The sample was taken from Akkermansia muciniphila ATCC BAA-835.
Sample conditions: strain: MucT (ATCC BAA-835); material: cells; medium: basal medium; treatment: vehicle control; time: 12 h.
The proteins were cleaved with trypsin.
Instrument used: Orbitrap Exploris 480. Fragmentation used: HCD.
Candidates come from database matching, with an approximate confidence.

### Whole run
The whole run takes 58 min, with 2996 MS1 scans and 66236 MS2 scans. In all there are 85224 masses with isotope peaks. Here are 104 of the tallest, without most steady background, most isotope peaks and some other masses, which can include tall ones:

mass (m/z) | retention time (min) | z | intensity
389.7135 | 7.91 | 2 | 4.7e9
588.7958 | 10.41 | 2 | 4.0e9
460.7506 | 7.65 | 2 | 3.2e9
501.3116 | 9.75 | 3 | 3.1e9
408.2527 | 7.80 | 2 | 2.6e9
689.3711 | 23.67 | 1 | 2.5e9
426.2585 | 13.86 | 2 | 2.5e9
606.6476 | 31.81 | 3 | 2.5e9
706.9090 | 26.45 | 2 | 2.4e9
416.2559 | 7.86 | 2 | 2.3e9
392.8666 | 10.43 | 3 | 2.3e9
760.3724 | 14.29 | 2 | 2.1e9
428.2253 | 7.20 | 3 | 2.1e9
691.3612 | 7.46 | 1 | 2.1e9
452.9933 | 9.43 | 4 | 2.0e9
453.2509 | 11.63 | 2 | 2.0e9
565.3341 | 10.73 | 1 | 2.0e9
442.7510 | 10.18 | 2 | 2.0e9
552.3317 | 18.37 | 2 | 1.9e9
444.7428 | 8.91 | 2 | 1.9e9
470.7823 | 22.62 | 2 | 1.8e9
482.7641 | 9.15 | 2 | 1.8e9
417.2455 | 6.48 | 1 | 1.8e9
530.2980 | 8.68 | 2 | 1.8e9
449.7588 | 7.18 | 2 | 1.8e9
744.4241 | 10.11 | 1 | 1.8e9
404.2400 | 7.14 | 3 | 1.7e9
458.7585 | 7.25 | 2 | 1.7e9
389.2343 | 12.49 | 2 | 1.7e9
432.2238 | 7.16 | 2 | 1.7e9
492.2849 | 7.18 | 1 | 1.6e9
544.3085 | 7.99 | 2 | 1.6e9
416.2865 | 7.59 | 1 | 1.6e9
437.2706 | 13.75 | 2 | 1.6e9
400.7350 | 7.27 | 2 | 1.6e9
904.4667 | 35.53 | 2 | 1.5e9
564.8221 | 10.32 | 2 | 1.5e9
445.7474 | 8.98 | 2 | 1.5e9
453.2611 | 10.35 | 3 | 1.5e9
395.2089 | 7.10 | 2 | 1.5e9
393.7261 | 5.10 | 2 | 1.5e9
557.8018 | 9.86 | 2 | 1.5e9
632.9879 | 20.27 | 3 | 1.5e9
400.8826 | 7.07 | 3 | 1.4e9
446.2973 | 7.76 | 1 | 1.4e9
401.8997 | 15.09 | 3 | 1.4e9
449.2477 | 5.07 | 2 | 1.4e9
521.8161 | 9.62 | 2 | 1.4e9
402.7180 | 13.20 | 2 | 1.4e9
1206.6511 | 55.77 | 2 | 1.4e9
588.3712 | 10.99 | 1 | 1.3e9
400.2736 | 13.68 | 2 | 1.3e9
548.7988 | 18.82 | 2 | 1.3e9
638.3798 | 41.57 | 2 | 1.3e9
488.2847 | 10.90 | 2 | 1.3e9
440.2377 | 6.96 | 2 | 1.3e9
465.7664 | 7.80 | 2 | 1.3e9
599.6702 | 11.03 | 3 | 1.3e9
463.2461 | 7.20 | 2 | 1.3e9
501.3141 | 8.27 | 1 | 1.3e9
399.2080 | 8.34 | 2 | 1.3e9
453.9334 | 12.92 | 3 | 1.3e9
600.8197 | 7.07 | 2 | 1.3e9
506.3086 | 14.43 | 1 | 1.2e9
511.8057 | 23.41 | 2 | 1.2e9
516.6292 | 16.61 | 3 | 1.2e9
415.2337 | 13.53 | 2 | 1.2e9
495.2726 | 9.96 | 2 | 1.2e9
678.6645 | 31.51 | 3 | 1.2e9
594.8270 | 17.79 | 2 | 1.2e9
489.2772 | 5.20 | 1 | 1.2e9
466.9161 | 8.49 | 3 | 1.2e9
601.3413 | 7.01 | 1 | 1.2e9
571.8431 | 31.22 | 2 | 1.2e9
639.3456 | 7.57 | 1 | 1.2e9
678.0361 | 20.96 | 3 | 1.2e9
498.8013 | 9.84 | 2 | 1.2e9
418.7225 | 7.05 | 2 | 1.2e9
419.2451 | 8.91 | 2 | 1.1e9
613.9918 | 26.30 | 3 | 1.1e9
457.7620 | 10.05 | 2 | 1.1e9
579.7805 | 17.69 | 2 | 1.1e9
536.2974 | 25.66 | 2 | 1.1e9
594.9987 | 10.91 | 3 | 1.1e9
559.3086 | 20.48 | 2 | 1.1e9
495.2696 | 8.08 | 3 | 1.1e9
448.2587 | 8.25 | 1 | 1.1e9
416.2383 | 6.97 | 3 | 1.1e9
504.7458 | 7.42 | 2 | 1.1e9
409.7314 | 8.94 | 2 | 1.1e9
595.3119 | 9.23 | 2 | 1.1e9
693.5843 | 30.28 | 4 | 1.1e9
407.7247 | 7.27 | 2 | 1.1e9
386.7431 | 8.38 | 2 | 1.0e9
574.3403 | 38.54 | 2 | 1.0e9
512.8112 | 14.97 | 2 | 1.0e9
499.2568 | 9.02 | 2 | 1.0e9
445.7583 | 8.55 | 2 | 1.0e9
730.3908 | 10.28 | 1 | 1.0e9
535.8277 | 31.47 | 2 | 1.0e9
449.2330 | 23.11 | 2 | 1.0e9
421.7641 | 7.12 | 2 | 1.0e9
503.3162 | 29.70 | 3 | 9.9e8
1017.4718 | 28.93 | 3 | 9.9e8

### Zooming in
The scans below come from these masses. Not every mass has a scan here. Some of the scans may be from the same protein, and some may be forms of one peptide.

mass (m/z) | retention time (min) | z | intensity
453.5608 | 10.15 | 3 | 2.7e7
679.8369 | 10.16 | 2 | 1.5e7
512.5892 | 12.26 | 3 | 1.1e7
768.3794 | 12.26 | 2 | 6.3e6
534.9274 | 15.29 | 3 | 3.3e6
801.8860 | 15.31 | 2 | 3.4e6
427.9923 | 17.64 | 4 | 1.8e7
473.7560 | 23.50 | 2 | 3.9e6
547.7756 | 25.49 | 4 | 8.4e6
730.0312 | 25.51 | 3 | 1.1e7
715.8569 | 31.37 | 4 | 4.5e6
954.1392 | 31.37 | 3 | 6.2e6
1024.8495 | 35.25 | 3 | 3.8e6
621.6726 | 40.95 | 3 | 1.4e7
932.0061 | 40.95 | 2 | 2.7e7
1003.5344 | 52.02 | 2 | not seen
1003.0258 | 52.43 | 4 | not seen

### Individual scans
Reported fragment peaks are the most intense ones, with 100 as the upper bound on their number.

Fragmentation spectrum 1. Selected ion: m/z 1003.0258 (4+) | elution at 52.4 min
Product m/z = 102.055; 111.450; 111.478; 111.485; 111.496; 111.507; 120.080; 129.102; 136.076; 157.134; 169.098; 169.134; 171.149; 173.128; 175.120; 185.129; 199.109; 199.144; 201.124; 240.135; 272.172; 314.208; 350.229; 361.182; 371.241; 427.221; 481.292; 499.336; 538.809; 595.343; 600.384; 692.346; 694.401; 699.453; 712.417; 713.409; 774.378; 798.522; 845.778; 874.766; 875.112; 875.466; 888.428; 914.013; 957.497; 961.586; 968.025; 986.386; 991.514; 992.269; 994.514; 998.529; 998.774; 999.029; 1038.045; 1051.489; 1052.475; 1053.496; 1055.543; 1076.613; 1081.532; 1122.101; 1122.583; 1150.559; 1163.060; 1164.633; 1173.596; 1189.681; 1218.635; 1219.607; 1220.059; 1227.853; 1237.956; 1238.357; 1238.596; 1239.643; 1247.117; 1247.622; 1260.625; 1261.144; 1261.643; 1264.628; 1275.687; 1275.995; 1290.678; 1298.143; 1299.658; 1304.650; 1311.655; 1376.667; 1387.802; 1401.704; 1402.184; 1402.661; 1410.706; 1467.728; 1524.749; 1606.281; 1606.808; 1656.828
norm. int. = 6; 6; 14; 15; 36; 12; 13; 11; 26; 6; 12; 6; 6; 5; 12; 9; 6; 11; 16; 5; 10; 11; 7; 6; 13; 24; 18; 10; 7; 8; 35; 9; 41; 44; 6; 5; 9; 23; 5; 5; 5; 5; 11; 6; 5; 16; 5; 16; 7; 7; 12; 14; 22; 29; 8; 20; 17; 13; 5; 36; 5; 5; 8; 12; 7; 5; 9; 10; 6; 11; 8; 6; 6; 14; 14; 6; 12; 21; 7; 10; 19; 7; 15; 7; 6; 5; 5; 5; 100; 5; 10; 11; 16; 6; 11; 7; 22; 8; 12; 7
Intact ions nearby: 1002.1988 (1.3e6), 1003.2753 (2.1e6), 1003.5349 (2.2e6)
Best match: LAIGYTLDELRNDITRETPACFEPTIDYVVTKVPR (prob. 99%)
From: Carbamoyl phosphate synthase large chain (carB, B2URJ1)
Annotated peaks:
1311.655 b(23) 2+
699.453 y(6)
694.401 y(12) 2+
1076.613 y(9)
600.384 y(5)
999.029 precursor-NH3 4+ M+1
136.076 Y immonium
427.221 int PTID
798.522 y(7)
998.774 precursor-NH3 4+
1524.749 b(27) 2+
1247.622 b(22) 2+ M+1
481.292 y(8) 2+
201.124 int VT
1402.184 b(25)-NH3 2+
961.586 y(8)
1238.596 b(22)-NH3 2+
998.529 precursor-H2O 4+
120.080 F immonium
371.241 y(3)
175.120 y(1)
169.098 int PA
1247.117 b(22) 2+
199.144 int VV
1410.706 b(25) 2+
1401.704 b(25)-H2O 2+
1387.802 y(12)
499.336 y(4)
272.172 y(2)
1189.681 y(10)
1173.596 b(21) 2+
185.129 b(2)
1038.045 b(18) 2+
1606.281 b(28) 2+
595.343 y(10) 2+
538.809 y(9) 2+
350.229 y(6) 2+
1237.956 y(32) 3+
171.149 int VV-CO
157.134 a(2)
102.055 E immonium
199.109 int TP
845.778 y(22) 3+
173.128 int VT-CO
1122.101 b(20) 2+
874.766 b(23) 3+

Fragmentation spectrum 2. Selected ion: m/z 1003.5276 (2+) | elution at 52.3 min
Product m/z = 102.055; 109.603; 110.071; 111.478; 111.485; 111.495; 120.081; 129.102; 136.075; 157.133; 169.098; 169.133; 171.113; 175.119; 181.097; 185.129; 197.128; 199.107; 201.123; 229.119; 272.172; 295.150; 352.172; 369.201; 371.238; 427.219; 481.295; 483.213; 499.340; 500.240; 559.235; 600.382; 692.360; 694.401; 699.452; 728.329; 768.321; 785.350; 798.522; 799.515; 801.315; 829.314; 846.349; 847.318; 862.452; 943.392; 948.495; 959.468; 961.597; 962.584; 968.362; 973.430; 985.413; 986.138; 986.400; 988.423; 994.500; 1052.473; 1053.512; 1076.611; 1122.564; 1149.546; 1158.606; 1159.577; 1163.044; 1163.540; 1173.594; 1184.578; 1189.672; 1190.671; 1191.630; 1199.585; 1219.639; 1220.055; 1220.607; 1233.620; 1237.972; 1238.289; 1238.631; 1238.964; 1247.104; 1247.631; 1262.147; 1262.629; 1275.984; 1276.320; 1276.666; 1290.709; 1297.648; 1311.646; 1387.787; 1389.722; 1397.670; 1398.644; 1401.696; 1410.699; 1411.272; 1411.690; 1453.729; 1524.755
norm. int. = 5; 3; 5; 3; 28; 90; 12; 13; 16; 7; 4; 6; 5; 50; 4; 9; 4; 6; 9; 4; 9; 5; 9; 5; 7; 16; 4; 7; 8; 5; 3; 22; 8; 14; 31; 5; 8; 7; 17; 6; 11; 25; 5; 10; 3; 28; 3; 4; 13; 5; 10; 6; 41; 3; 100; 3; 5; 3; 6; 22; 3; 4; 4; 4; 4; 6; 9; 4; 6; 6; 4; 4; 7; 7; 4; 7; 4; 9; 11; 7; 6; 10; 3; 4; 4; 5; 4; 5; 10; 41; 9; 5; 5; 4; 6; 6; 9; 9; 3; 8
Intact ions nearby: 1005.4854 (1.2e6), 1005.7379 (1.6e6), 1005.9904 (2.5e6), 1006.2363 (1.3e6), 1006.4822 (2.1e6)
Best match: TPACFEPAIDYVVTKVPR (prob. 99%)
From: a variant or close relative of Carbamoyl phosphate synthase large chain (carB, B2URJ1)
Annotated peaks:
175.119 y(1)
699.452 y(6)
600.382 y(5)
1076.611 y(9)
798.522 y(7)
136.075 Y immonium
120.081 F immonium
272.172 y(2)
499.340 y(4)
371.238 y(3)
199.107 b(2)
102.055 E immonium
171.113 a(2)
181.097 b(2)-H2O

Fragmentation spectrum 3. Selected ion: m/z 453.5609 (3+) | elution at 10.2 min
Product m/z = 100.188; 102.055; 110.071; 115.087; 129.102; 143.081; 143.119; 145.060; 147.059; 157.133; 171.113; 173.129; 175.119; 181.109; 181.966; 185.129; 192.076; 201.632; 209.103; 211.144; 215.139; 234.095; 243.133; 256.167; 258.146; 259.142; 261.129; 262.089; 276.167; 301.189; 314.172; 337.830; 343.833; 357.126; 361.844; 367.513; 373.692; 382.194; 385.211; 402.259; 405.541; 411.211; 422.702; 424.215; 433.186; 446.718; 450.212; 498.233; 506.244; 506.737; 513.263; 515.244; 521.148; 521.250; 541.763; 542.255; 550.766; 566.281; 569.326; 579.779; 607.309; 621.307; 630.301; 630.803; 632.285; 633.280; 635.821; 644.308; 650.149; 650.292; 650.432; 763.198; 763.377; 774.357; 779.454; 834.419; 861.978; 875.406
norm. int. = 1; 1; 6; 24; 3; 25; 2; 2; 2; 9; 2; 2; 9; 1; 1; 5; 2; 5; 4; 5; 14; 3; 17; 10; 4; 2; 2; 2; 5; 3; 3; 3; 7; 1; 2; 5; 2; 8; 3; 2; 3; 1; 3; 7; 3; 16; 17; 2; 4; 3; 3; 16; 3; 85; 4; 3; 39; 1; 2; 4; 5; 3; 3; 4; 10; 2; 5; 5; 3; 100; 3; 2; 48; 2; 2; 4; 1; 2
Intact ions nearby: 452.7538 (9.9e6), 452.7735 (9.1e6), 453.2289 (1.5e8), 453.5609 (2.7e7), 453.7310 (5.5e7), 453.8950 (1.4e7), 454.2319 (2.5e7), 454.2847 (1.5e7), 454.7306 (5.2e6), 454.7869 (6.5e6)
Best match: SGIAHTMEEARR at M+1 (prob. 99%)
From: Carbamoyl phosphate synthase large chain (carB, B2URJ1)
Annotated peaks:
550.766 y(9) 2+
515.244 y(8) 2+
446.718 y(7) 2+
175.119 y(1)
424.215 y(11) 3+
110.071 H immonium
367.513 y(9) 3+
201.632 y(3) 2+
607.309 y(10) 2+
635.821 y(11) 2+
506.244 y(8)-H2O 2+
541.763 y(9)-H2O 2+
258.146 b(3)
506.737 y(8)-NH3 2+
542.255 y(9)-NH3 2+
145.060 b(2)
875.406 y(7)-NH3
774.357 y(6)-NH3
402.259 y(3)
102.055 E immonium

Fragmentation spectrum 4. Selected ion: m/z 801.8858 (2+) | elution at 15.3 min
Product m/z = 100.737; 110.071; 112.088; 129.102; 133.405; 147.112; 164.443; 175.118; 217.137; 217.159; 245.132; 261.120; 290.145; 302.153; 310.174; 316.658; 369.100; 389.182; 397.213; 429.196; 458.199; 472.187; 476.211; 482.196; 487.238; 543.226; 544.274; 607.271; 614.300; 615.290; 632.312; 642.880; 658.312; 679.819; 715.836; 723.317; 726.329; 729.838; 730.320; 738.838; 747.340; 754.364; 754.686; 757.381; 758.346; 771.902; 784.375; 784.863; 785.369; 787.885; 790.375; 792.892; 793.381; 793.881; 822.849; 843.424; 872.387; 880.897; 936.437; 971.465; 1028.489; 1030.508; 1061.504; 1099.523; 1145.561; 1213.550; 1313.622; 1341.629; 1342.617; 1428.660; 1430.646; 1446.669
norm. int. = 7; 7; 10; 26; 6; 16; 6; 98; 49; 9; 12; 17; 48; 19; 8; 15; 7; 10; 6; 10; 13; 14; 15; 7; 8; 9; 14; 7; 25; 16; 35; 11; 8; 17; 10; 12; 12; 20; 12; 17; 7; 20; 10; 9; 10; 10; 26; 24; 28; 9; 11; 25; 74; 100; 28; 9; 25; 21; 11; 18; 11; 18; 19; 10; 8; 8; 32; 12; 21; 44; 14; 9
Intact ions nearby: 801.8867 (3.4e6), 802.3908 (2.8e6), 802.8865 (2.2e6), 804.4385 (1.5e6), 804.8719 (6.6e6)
Best match: MIGANANAIDRGEDR (prob. 99%)
From: Carbamoyl phosphate synthase large chain (carB, B2URJ1)
Annotated peaks:
793.881 precursor-NH3 2+ M+1
175.118 y(1)
793.381 precursor-NH3 2+
217.137 a(2)
290.145 y(2)
1428.660 b(14)
632.312 y(5)
1313.622 b(13)
792.892 precursor-H2O 2+
614.300 y(5)-H2O
302.153 b(3)
971.465 b(10)
679.819 y(13) 2+
615.290 y(5)-NH3
476.211 y(4)
458.199 y(4)-H2O
245.132 b(2)
1341.629 y(13)-NH3
726.329 b(8)-NH3
730.320 y(6)-NH3
1028.489 y(9)-NH3
112.088 R-NH3 immonium
1099.523 y(10)-NH3
487.238 b(5)
1213.550 y(11)-NH3
747.340 y(6)
607.271 y(11)-NH3 2+

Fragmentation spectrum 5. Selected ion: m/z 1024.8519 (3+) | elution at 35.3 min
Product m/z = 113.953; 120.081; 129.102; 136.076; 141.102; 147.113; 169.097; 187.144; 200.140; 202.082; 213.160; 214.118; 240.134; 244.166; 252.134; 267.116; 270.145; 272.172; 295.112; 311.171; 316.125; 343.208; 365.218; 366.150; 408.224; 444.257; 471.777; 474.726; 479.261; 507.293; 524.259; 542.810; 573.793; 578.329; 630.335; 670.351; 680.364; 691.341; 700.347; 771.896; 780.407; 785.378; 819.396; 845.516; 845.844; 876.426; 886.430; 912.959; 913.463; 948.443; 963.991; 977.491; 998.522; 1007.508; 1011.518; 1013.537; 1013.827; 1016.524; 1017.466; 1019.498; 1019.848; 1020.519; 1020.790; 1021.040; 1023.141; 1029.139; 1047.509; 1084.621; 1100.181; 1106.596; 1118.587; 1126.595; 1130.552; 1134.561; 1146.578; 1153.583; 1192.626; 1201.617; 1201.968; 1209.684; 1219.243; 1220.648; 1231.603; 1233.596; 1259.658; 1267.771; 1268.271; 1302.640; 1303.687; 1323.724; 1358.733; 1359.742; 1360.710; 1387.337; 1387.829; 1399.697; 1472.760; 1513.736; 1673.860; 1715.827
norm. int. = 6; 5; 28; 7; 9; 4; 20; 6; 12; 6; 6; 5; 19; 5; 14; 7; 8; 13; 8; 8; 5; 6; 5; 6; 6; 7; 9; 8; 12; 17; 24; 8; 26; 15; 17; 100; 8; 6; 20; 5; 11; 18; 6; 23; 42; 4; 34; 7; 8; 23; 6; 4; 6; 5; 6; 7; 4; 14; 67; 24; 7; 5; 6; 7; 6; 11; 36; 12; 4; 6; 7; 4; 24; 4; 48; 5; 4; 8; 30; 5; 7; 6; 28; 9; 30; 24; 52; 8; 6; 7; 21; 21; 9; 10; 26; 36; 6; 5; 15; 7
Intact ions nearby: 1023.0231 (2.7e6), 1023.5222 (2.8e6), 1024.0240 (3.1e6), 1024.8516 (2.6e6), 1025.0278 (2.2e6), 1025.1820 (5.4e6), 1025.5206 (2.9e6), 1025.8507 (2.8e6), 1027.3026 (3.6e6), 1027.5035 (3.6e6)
Best match: ALREEGYEVVLVNSNPATIMTDPETAPR (prob. 99%)
From: Carbamoyl phosphate synthase large chain (carB, B2URJ1)
Annotated peaks:
670.351 y(6)
1017.466 y(9)
1146.578 b(10)
1399.697 y(13)
1047.509 b(9)
886.430 y(8)
1259.658 b(11)
1231.603 y(11)
573.793 b(10) 2+
524.259 b(9) 2+
1130.552 y(10)
948.443 b(8)
1359.742 b(12) M+1
1358.733 b(12)
169.097 int PA
700.347 y(13) 2+
785.378 y(7)
630.335 b(11) 2+
1673.860 b(15)
252.134 int PAT-H2O
272.172 y(2)
780.407 b(14) 2+
141.102 int PA-CO
913.463 b(17)-NH3 2+ M+1
1302.640 y(12)
474.726 b(8) 2+
270.145 int PAT
136.076 Y immonium
444.257 y(4)
1118.587 a(10)
912.959 b(17)-NH3 2+
963.991 y(18) 2+
819.396 b(7)
213.160 int VL
1472.760 b(13)
691.341 y(13)-H2O 2+
202.082 int NS
343.208 y(3)
316.125 int NSN
214.118 y(4)-NH3 2+
771.896 b(14)-NH3 2+
1513.736 y(14)

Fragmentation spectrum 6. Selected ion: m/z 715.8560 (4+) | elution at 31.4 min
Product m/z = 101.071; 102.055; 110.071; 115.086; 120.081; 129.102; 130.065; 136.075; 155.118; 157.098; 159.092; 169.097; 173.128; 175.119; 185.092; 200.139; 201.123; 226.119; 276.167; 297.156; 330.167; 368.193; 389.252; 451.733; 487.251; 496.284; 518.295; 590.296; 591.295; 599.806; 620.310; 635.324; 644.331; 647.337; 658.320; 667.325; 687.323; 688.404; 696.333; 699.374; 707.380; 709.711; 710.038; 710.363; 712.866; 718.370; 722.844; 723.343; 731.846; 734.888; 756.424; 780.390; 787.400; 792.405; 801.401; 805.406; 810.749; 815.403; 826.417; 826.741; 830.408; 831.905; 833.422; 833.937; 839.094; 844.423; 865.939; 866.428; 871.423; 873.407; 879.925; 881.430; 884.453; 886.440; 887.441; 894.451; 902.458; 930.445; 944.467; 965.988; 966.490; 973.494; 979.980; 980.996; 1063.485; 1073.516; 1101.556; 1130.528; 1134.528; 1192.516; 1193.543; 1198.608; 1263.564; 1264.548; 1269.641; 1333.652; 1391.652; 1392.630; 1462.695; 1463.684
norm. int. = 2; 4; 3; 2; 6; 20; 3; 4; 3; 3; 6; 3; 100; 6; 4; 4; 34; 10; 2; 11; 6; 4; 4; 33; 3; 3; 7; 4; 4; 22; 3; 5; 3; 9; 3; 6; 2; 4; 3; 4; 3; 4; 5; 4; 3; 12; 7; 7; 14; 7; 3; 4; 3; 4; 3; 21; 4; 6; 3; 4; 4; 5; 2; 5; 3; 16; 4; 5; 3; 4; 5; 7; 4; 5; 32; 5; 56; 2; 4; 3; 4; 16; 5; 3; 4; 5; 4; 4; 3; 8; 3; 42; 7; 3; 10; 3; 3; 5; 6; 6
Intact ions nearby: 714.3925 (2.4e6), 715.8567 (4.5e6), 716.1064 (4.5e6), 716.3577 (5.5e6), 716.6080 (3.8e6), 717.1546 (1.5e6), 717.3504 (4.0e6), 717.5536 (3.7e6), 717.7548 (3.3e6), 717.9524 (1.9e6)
Best match: SLETGRWGWGFDAKAPQAPSAEEITR (prob. 99%)
From: Carbamoyl phosphate synthase large chain (carB, B2URJ1)
Annotated peaks:
173.128 a(2)
902.458 y(8)
1198.608 y(11)
201.123 b(2)
451.733 y(8) 2+
887.441 b(8)
599.806 y(11) 2+
805.406 y(7)
844.423 y(23) 3+
973.494 y(9)
718.370 y(6)
297.156 int APQ
1269.641 y(12)
226.119 int PQ
647.337 y(5)
518.295 y(4)
734.888 y(14) 2+
1463.684 b(13)
159.092 W immonium
120.081 F immonium
330.167 b(3)
175.119 y(1)
635.324 y(12) 2+
1073.516 b(9)
979.980 b(18) 2+
894.451 y(17) 2+
831.905 b(15) 2+
1392.630 b(12)
368.193 int APQA
792.405 y(15) 2+
830.408 b(7)
389.252 y(3)
699.374 y(13) 2+
200.139 int AK
944.467 b(17) 2+
591.295 y(11)-NH3 2+
1101.556 y(10)
884.453 y(8)-H2O
1130.528 b(10)
865.939 y(16) 2+
185.092 int PS
102.055 E immonium
487.251 y(9) 2+
644.331 b(6)
871.423 b(16)-H2O 2+
787.400 y(7)-H2O
169.097 int AP
157.098 int PS-CO
276.167 y(2)
101.071 Q immonium

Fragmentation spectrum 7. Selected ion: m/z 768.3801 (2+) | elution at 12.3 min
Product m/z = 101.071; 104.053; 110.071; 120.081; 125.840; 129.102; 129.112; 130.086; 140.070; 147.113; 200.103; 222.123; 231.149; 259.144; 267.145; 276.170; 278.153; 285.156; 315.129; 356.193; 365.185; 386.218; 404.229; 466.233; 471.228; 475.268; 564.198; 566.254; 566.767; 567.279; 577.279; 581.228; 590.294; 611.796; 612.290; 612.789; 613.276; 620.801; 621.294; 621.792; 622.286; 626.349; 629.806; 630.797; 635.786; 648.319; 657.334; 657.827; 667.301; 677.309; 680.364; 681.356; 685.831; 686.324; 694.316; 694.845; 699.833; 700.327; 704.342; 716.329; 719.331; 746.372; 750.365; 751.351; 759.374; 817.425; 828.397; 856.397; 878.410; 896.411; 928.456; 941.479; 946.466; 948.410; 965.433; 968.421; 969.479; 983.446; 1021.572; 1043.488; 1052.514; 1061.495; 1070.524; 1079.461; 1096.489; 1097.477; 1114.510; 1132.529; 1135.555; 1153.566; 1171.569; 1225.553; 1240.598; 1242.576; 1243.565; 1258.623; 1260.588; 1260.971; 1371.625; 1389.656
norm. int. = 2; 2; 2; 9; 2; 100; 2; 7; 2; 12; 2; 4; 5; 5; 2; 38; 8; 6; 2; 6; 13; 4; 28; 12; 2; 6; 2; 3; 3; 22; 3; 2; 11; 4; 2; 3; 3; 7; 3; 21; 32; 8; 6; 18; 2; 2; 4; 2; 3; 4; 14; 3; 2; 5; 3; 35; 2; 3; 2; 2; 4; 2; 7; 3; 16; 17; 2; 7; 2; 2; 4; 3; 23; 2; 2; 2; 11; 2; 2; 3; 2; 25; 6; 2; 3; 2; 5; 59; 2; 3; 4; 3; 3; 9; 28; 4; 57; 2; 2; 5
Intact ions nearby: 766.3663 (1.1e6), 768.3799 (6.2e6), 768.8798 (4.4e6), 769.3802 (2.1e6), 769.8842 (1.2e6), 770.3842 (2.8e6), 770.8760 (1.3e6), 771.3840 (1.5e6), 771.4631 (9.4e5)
Best match: FKQADEHLTTSMK (prob. 99%)
From: Carbamoyl phosphate synthase large chain (carB, B2URJ1)
Annotated peaks:
129.102 y(1)-H2O
1132.529 y(10)
1260.588 y(11)
276.170 b(2)
694.845 y(12) 2+
622.286 y(11)-NH3 2+
404.229 b(3)
1243.565 y(11)-NH3
1061.495 y(9)
946.466 y(8)
567.279 y(5)
621.792 y(11)-H2O 2+
630.797 y(11) 2+
817.425 y(7)
759.374 precursor-H2O 2+
680.364 y(6)
365.185 y(3)
466.233 y(4)
147.113 y(1)
969.479 b(8)
590.294 b(5)
1242.576 y(11)-H2O
120.081 F immonium
278.153 y(2)
856.397 b(7)
130.086 y(1)-NH3
620.801 b(11)-H2O 2+
1070.524 b(9)
475.268 b(4)
629.806 b(11) 2+
259.144 b(2)-NH3
1114.510 y(10)-H2O
686.324 b(12)-H2O 2+
1389.656 b(12)
928.456 y(8)-H2O
386.218 b(3)-H2O
719.331 b(6)
1171.569 b(10)
566.767 y(10) 2+
1153.566 b(10)-H2O
1240.598 b(11)-H2O
941.479 a(8)
577.279 b(10)-H2O 2+
621.294 b(11)-NH3 2+
1043.488 y(9)-H2O
104.053 M immonium
828.397 a(7)
1371.625 b(12)-H2O
315.129 int QAD
1052.514 b(9)-H2O
101.071 Q immonium
200.103 int QA
110.071 H immonium

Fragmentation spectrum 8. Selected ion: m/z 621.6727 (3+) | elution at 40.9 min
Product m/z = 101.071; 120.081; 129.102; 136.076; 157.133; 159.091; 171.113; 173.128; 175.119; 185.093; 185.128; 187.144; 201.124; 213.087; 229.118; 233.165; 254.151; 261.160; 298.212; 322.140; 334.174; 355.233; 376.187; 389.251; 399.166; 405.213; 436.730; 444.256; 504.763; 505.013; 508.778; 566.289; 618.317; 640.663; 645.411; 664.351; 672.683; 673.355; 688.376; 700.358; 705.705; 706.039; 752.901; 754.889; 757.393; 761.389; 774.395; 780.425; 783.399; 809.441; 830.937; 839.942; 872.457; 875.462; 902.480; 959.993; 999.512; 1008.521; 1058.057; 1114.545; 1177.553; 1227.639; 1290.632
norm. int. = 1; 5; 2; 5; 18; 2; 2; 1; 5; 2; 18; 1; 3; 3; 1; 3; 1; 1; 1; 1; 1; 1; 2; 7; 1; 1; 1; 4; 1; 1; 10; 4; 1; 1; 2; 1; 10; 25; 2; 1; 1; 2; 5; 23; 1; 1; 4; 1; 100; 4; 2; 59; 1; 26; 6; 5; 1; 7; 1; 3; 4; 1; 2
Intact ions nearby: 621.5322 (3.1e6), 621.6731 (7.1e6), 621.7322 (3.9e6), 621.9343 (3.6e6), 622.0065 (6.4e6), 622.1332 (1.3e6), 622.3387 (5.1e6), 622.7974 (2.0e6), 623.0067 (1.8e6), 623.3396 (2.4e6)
Best match: LAIGYTLDELRNDITR (prob. 99%)
From: Carbamoyl phosphate synthase large chain (carB, B2URJ1)
Annotated peaks:
783.399 y(13) 2+
839.942 y(14) 2+
875.462 y(15) 2+
673.355 y(11) 2+
754.889 y(12) 2+
185.128 b(2)
157.133 a(2)
508.778 y(8) 2+
389.251 y(3)
136.076 Y immonium
175.119 y(1)
444.256 y(7) 2+
774.395 y(13)-H2O 2+
566.289 y(9) 2+
201.124 int LD-CO
1114.545 y(9)-NH3
171.113 int IG
830.937 y(14)-H2O 2+
334.174 int IGY
999.512 y(8)-NH3
664.351 y(11)-H2O 2+
322.140 int GYT
1227.639 y(10)-NH3
298.212 b(3)
405.213 int AIGY
229.118 int LD
618.317 y(5)
355.233 b(4)
757.393 y(6)-NH3

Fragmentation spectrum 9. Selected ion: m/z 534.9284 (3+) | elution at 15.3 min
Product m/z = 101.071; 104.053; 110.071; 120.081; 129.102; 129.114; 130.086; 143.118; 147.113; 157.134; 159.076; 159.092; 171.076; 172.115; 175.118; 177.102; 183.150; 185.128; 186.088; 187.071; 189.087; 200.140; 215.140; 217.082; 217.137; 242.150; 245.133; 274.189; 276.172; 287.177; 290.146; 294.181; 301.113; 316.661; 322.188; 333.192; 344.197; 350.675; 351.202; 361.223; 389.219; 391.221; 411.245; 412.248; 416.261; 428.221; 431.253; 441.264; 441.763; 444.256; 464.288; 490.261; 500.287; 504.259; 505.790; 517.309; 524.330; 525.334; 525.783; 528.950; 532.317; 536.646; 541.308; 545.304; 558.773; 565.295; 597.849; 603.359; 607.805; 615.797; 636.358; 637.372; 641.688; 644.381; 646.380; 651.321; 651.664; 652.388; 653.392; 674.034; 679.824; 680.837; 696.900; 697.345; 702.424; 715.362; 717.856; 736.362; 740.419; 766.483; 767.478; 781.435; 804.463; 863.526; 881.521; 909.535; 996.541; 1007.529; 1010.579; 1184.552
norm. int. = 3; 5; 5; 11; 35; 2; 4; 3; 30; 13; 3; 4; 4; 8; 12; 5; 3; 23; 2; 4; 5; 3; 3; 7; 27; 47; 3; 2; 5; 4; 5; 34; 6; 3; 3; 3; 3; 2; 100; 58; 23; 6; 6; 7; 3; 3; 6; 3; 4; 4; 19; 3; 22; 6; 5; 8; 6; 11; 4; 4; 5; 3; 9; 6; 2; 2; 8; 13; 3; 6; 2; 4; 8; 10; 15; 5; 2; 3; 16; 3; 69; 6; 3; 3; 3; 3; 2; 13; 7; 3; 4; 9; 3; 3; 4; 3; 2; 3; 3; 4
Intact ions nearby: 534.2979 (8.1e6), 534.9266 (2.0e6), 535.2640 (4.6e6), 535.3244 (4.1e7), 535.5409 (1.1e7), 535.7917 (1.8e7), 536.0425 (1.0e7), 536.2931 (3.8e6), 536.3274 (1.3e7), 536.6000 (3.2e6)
The same neutral mass as scan 4, at another charge and at about the same time. Shared peaks include scan 4's b(2), y(1), y(2) and y(13) 2+.
Best match: MIGANANAIDRGEDR (prob. 99%)
From: Carbamoyl phosphate synthase large chain (carB, B2URJ1)
Annotated peaks:
679.824 y(13) 2+
217.137 a(2)
736.362 y(14) 2+
175.118 y(1)
615.797 y(11) 2+
651.321 y(12) 2+
104.053 M immonium
290.146 y(2)
316.661 y(5) 2+
245.133 b(2)
558.773 y(10) 2+
129.114 R immonium
Looks chimeric with: TDTDVKSTPLATKHVELGAR, charge 4, m/z 535.54; its peaks: b(2) 217.082, y(4) 416.261, y(5) 545.304, y(7) 781.435, y(9) 1010.579

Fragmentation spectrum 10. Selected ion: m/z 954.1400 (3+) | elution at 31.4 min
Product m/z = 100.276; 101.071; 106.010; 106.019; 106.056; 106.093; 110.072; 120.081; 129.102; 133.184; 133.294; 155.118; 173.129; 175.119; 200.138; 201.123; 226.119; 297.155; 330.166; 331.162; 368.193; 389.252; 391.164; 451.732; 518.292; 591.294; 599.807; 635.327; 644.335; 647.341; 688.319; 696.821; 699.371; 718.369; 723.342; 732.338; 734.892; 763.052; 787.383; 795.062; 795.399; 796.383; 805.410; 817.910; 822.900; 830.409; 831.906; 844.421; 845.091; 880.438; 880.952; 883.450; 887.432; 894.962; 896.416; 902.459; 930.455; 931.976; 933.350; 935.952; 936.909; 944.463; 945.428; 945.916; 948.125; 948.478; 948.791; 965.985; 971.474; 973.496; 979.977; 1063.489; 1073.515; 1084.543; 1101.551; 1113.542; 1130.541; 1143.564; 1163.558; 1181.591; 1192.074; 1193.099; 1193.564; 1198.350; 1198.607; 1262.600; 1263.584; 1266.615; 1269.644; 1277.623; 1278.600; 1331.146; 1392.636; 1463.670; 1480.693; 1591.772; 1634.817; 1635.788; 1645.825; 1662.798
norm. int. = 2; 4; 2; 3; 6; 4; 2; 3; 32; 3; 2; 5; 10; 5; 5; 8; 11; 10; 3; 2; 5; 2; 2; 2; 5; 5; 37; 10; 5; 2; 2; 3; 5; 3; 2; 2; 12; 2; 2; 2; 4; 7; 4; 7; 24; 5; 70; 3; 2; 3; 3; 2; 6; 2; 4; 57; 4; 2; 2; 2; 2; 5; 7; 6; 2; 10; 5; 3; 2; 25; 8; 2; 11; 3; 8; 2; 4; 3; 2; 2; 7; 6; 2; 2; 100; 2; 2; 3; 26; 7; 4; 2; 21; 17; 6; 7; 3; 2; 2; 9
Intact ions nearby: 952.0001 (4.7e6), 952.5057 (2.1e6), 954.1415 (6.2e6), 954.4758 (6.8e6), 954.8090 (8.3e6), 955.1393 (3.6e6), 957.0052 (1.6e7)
The same neutral mass as scan 6, at another charge and at about the same time. The peaks in common include scan 6's y(10), y(11), y(11) 2+, y(12), y(12) 2+, y(13) 2+, y(14) 2+ and y(23) 3+.
Best match: SLETGRWGWGFDAKAPQAPSAEEITR (prob. 99%)
From: Carbamoyl phosphate synthase large chain (carB, B2URJ1)
Annotated peaks:
1198.607 y(11)
831.906 b(15) 2+
902.459 y(8)
599.807 y(11) 2+
1269.644 y(12)
973.496 y(9)
822.900 b(15)-H2O 2+
1392.636 b(12)
1463.670 b(13)
734.892 y(14) 2+
226.119 int PQ
1073.515 b(9)
635.327 y(12) 2+
173.129 a(2)
297.155 int APQ
1662.798 b(15)
1101.551 y(10)
201.123 b(2)
979.977 b(18) 2+
796.383 b(14) 2+
1277.623 b(11)
1591.772 b(14)
887.432 b(8)
200.138 int AK
591.294 y(11)-NH3 2+
368.193 int APQA
830.409 b(7)
944.463 b(17) 2+
518.292 y(4)
644.335 b(6)
175.119 y(1)
699.371 y(13) 2+
805.410 y(7)
1130.541 b(10)
101.071 Q immonium
696.821 b(12) 2+
330.166 b(3)
880.438 b(16) 2+
844.421 y(23) 3+
718.369 y(6)
1634.817 a(15)
120.081 F immonium
389.252 y(3)
391.164 int GFDA
1181.591 y(11)-NH3
787.383 y(7)-H2O
732.338 b(13) 2+
723.342 b(13)-H2O 2+
451.732 y(8) 2+
647.341 y(5)
971.474 b(18)-NH3 2+
935.952 b(17)-NH3 2+
1163.558 b(22)-NH3 2+
948.125 precursor-H2O 3+

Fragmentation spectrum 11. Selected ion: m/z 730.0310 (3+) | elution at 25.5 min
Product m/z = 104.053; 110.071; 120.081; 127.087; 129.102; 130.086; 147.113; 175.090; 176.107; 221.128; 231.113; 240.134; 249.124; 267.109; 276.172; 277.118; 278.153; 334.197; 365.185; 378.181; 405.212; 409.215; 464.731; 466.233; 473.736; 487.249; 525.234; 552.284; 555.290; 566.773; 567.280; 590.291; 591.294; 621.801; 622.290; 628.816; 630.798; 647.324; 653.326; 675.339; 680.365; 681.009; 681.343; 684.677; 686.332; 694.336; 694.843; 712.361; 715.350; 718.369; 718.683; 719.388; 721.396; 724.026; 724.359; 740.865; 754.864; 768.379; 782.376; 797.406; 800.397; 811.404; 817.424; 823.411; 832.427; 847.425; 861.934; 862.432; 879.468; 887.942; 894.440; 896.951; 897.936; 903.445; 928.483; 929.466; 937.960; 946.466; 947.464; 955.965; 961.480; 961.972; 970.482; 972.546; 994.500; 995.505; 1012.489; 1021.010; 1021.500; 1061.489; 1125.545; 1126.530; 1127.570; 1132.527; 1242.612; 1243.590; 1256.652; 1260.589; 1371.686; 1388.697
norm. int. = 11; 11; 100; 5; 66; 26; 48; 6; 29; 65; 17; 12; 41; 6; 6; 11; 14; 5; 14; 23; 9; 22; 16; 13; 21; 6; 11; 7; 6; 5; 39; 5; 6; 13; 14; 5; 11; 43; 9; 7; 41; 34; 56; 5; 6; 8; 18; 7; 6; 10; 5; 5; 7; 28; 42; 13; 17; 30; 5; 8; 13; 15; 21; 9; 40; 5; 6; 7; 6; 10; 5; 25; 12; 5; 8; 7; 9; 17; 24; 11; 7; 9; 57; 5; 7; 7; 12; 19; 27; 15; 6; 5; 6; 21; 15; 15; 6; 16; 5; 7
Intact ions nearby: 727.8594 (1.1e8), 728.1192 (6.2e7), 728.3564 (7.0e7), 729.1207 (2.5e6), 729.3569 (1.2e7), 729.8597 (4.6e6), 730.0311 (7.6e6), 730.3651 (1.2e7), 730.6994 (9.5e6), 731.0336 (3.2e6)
Against scan 7, this peptide measures about 652.33 Da heavier. Shared peaks include that scan's y(7), y(8), y(9), y(10), y(10) 2+, y(11), y(11) 2+ and y(12) 2+. Shifted by that mass, divided by the ion's charge: that scan's b(5) to 1242.612 (b(10) here), b(11) 2+ to 955.965 (b(16) 2+ here).
Best match: FTFEKFKQADEHLTTSMK (prob. 99%)
From: Carbamoyl phosphate synthase large chain (carB, B2URJ1)
Annotated peaks:
120.081 F immonium
129.102 y(1)-H2O
221.128 a(2)
970.482 y(16) 2+
681.343 y(17) 3+ M+1
147.113 y(1)
647.324 y(16) 3+
724.359 precursor-NH3 3+
680.365 y(6)
249.124 b(2)
832.427 y(14) 2+
567.280 y(5)
681.009 y(17) 3+
768.379 y(13) 2+
724.026 precursor-H2O 3+
130.086 y(1)-NH3
896.951 y(15) 2+
378.181 b(3)-H2O
409.215 y(7) 2+
817.424 y(7)
473.736 y(8) 2+
1132.527 y(10)
1021.010 y(17) 2+
694.843 y(12) 2+
754.864 b(12) 2+
946.466 y(8)
231.113 b(2)-H2O
1260.589 y(11)
464.731 y(8)-H2O 2+
811.404 b(13) 2+
1061.489 y(9)
1242.612 b(10)
622.290 y(11)-NH3 2+
278.153 y(2)
365.185 y(3)
800.397 b(6)
466.233 y(4)
1012.489 b(17)-H2O 2+
104.053 M immonium
525.234 b(4)
630.798 y(11) 2+
277.118 int FE
110.071 H immonium
955.965 b(16) 2+
887.942 y(15)-H2O 2+
961.972 y(16)-NH3 2+
653.326 b(5)
405.212 int FEK
552.284 int FEKF
862.432 b(14) 2+ M+1
961.480 y(16)-H2O 2+
555.290 b(9)-H2O 2+
276.172 int KF
686.332 b(11) 2+
861.934 b(14) 2+
267.109 int EH
566.773 y(10) 2+
903.445 b(15)-H2O 2+

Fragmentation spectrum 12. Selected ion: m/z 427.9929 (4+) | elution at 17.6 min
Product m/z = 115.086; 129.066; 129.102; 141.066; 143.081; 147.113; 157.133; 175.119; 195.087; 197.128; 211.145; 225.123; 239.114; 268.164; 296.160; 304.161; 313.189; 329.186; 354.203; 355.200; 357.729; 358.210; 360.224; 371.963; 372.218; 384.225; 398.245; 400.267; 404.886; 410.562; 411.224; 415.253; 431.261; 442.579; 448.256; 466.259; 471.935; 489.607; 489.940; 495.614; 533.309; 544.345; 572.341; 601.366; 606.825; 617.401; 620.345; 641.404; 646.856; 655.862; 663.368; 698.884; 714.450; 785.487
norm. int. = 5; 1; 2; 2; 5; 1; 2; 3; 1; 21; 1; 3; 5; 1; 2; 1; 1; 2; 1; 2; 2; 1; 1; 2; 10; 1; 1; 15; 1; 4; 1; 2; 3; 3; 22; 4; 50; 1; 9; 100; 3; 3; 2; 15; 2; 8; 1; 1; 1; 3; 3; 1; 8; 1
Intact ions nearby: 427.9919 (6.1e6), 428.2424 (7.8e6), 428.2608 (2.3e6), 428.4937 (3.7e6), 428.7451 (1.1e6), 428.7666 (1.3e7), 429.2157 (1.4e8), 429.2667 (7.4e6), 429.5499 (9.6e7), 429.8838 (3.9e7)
Best match: QIALARGTTEEHVRK (prob. 90%)
From: a variant or close relative of Carbamoyl phosphate synthase large chain (carB, B2URJ1)
Annotated peaks:
448.256 b(9)-NH3 2+
489.940 y(13) 3+
466.259 y(12) 3+
225.123 b(2)-NH3
606.825 y(10) 2+
129.102 y(1)-H2O
296.160 b(3)-NH3
313.189 b(3)
147.113 y(1)
698.884 y(12) 2+
404.886 y(10) 3+
Looks chimeric with: AALGLAAAAK, charge 2, m/z 428.77; its peaks: b(2) 143.081, y(4) 360.224, y(5) 431.261, y(6) 544.345, y(7) 601.366, y(8) 714.450, y(9) 785.487

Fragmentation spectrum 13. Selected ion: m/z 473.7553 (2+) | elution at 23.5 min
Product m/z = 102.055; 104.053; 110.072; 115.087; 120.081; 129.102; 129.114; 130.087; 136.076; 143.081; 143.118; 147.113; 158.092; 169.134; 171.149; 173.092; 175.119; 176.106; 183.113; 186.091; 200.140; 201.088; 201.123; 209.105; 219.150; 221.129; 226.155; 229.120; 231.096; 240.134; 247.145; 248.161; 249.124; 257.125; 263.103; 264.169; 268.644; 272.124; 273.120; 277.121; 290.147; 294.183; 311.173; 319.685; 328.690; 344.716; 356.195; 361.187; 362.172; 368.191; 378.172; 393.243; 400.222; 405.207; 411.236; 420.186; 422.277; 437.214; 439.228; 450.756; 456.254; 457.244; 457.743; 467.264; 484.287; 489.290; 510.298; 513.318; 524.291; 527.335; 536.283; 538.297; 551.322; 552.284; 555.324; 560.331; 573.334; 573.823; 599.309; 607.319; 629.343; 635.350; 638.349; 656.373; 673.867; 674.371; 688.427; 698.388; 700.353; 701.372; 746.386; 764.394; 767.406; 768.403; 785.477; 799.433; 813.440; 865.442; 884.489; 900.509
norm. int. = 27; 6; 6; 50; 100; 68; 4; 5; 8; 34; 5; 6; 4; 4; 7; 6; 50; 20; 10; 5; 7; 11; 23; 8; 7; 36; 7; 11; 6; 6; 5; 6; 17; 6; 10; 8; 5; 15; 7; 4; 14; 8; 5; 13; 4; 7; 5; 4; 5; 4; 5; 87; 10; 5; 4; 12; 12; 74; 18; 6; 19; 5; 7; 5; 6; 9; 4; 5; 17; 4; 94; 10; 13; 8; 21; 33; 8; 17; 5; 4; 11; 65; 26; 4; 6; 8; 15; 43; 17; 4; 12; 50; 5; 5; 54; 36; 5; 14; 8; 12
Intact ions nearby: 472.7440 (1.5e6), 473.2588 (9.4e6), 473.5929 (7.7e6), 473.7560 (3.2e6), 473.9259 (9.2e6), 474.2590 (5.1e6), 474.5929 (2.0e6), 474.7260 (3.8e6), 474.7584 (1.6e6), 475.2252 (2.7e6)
Relative to scan 11, the neutral mass is about 1241.58 Da lighter. Recurring here: that scan's b(2) and y(1). Shifted by that mass, divided by the ion's charge: scan 11's y(17) 2+ to 400.222 (y(6) 2+ here).
Best match: FTFEKFK (prob. 99%)
From: Carbamoyl phosphate synthase large chain (carB, B2URJ1)
Annotated peaks:
120.081 F immonium
129.102 y(1)-H2O
698.388 y(5)
221.129 a(2)
799.433 y(6)
102.055 E immonium
249.124 b(2)
551.322 y(4)
422.277 y(3)
400.222 y(6) 2+
294.183 y(2)
147.113 y(1)
130.087 y(1)-NH3
Looks chimeric with: AAEVFDPKAWKR, charge 3, m/z 473.26; its peaks: b(2) 143.081, y(1) 175.119, b(3) 272.124, y(4) 560.331, y(5) 688.427, y(6) 785.477, y(7) 900.509

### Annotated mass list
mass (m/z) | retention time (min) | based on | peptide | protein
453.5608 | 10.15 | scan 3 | SGIAHTMEEARR at M+1 | carB
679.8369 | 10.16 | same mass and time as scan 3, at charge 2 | SGIAHTMEEARR at M+1 | carB
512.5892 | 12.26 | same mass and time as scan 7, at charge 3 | FKQADEHLTTSMK | carB
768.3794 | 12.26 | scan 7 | FKQADEHLTTSMK | carB
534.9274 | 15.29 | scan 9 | MIGANANAIDRGEDR | carB
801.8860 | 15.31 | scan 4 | MIGANANAIDRGEDR | carB
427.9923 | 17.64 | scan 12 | QIALARGTTEEHVRK | a variant or close relative of carB
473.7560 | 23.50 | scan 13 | FTFEKFK | carB
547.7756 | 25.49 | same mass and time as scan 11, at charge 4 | FTFEKFKQADEHLTTSMK | carB
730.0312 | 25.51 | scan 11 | FTFEKFKQADEHLTTSMK | carB
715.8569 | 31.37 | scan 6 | SLETGRWGWGFDAKAPQAPSAEEITR | carB
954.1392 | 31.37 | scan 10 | SLETGRWGWGFDAKAPQAPSAEEITR | carB
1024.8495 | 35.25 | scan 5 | ALREEGYEVVLVNSNPATIMTDPETAPR | carB
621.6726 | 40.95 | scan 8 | LAIGYTLDELRNDITR | carB
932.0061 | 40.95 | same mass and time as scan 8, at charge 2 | LAIGYTLDELRNDITR | carB
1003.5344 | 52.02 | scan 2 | TPACFEPAIDYVVTKVPR | a variant or close relative of carB
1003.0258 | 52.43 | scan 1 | LAIGYTLDELRNDITRETPACFEPTIDYVVTKVPR | carB

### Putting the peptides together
- Scans 1, 2, 3, 4, 5, 6, 7, 8, 9, 10, 11, 12 and 13: 11 peptides of Carbamoyl phosphate synthase large chain (carB, B2URJ1) or of its close relatives.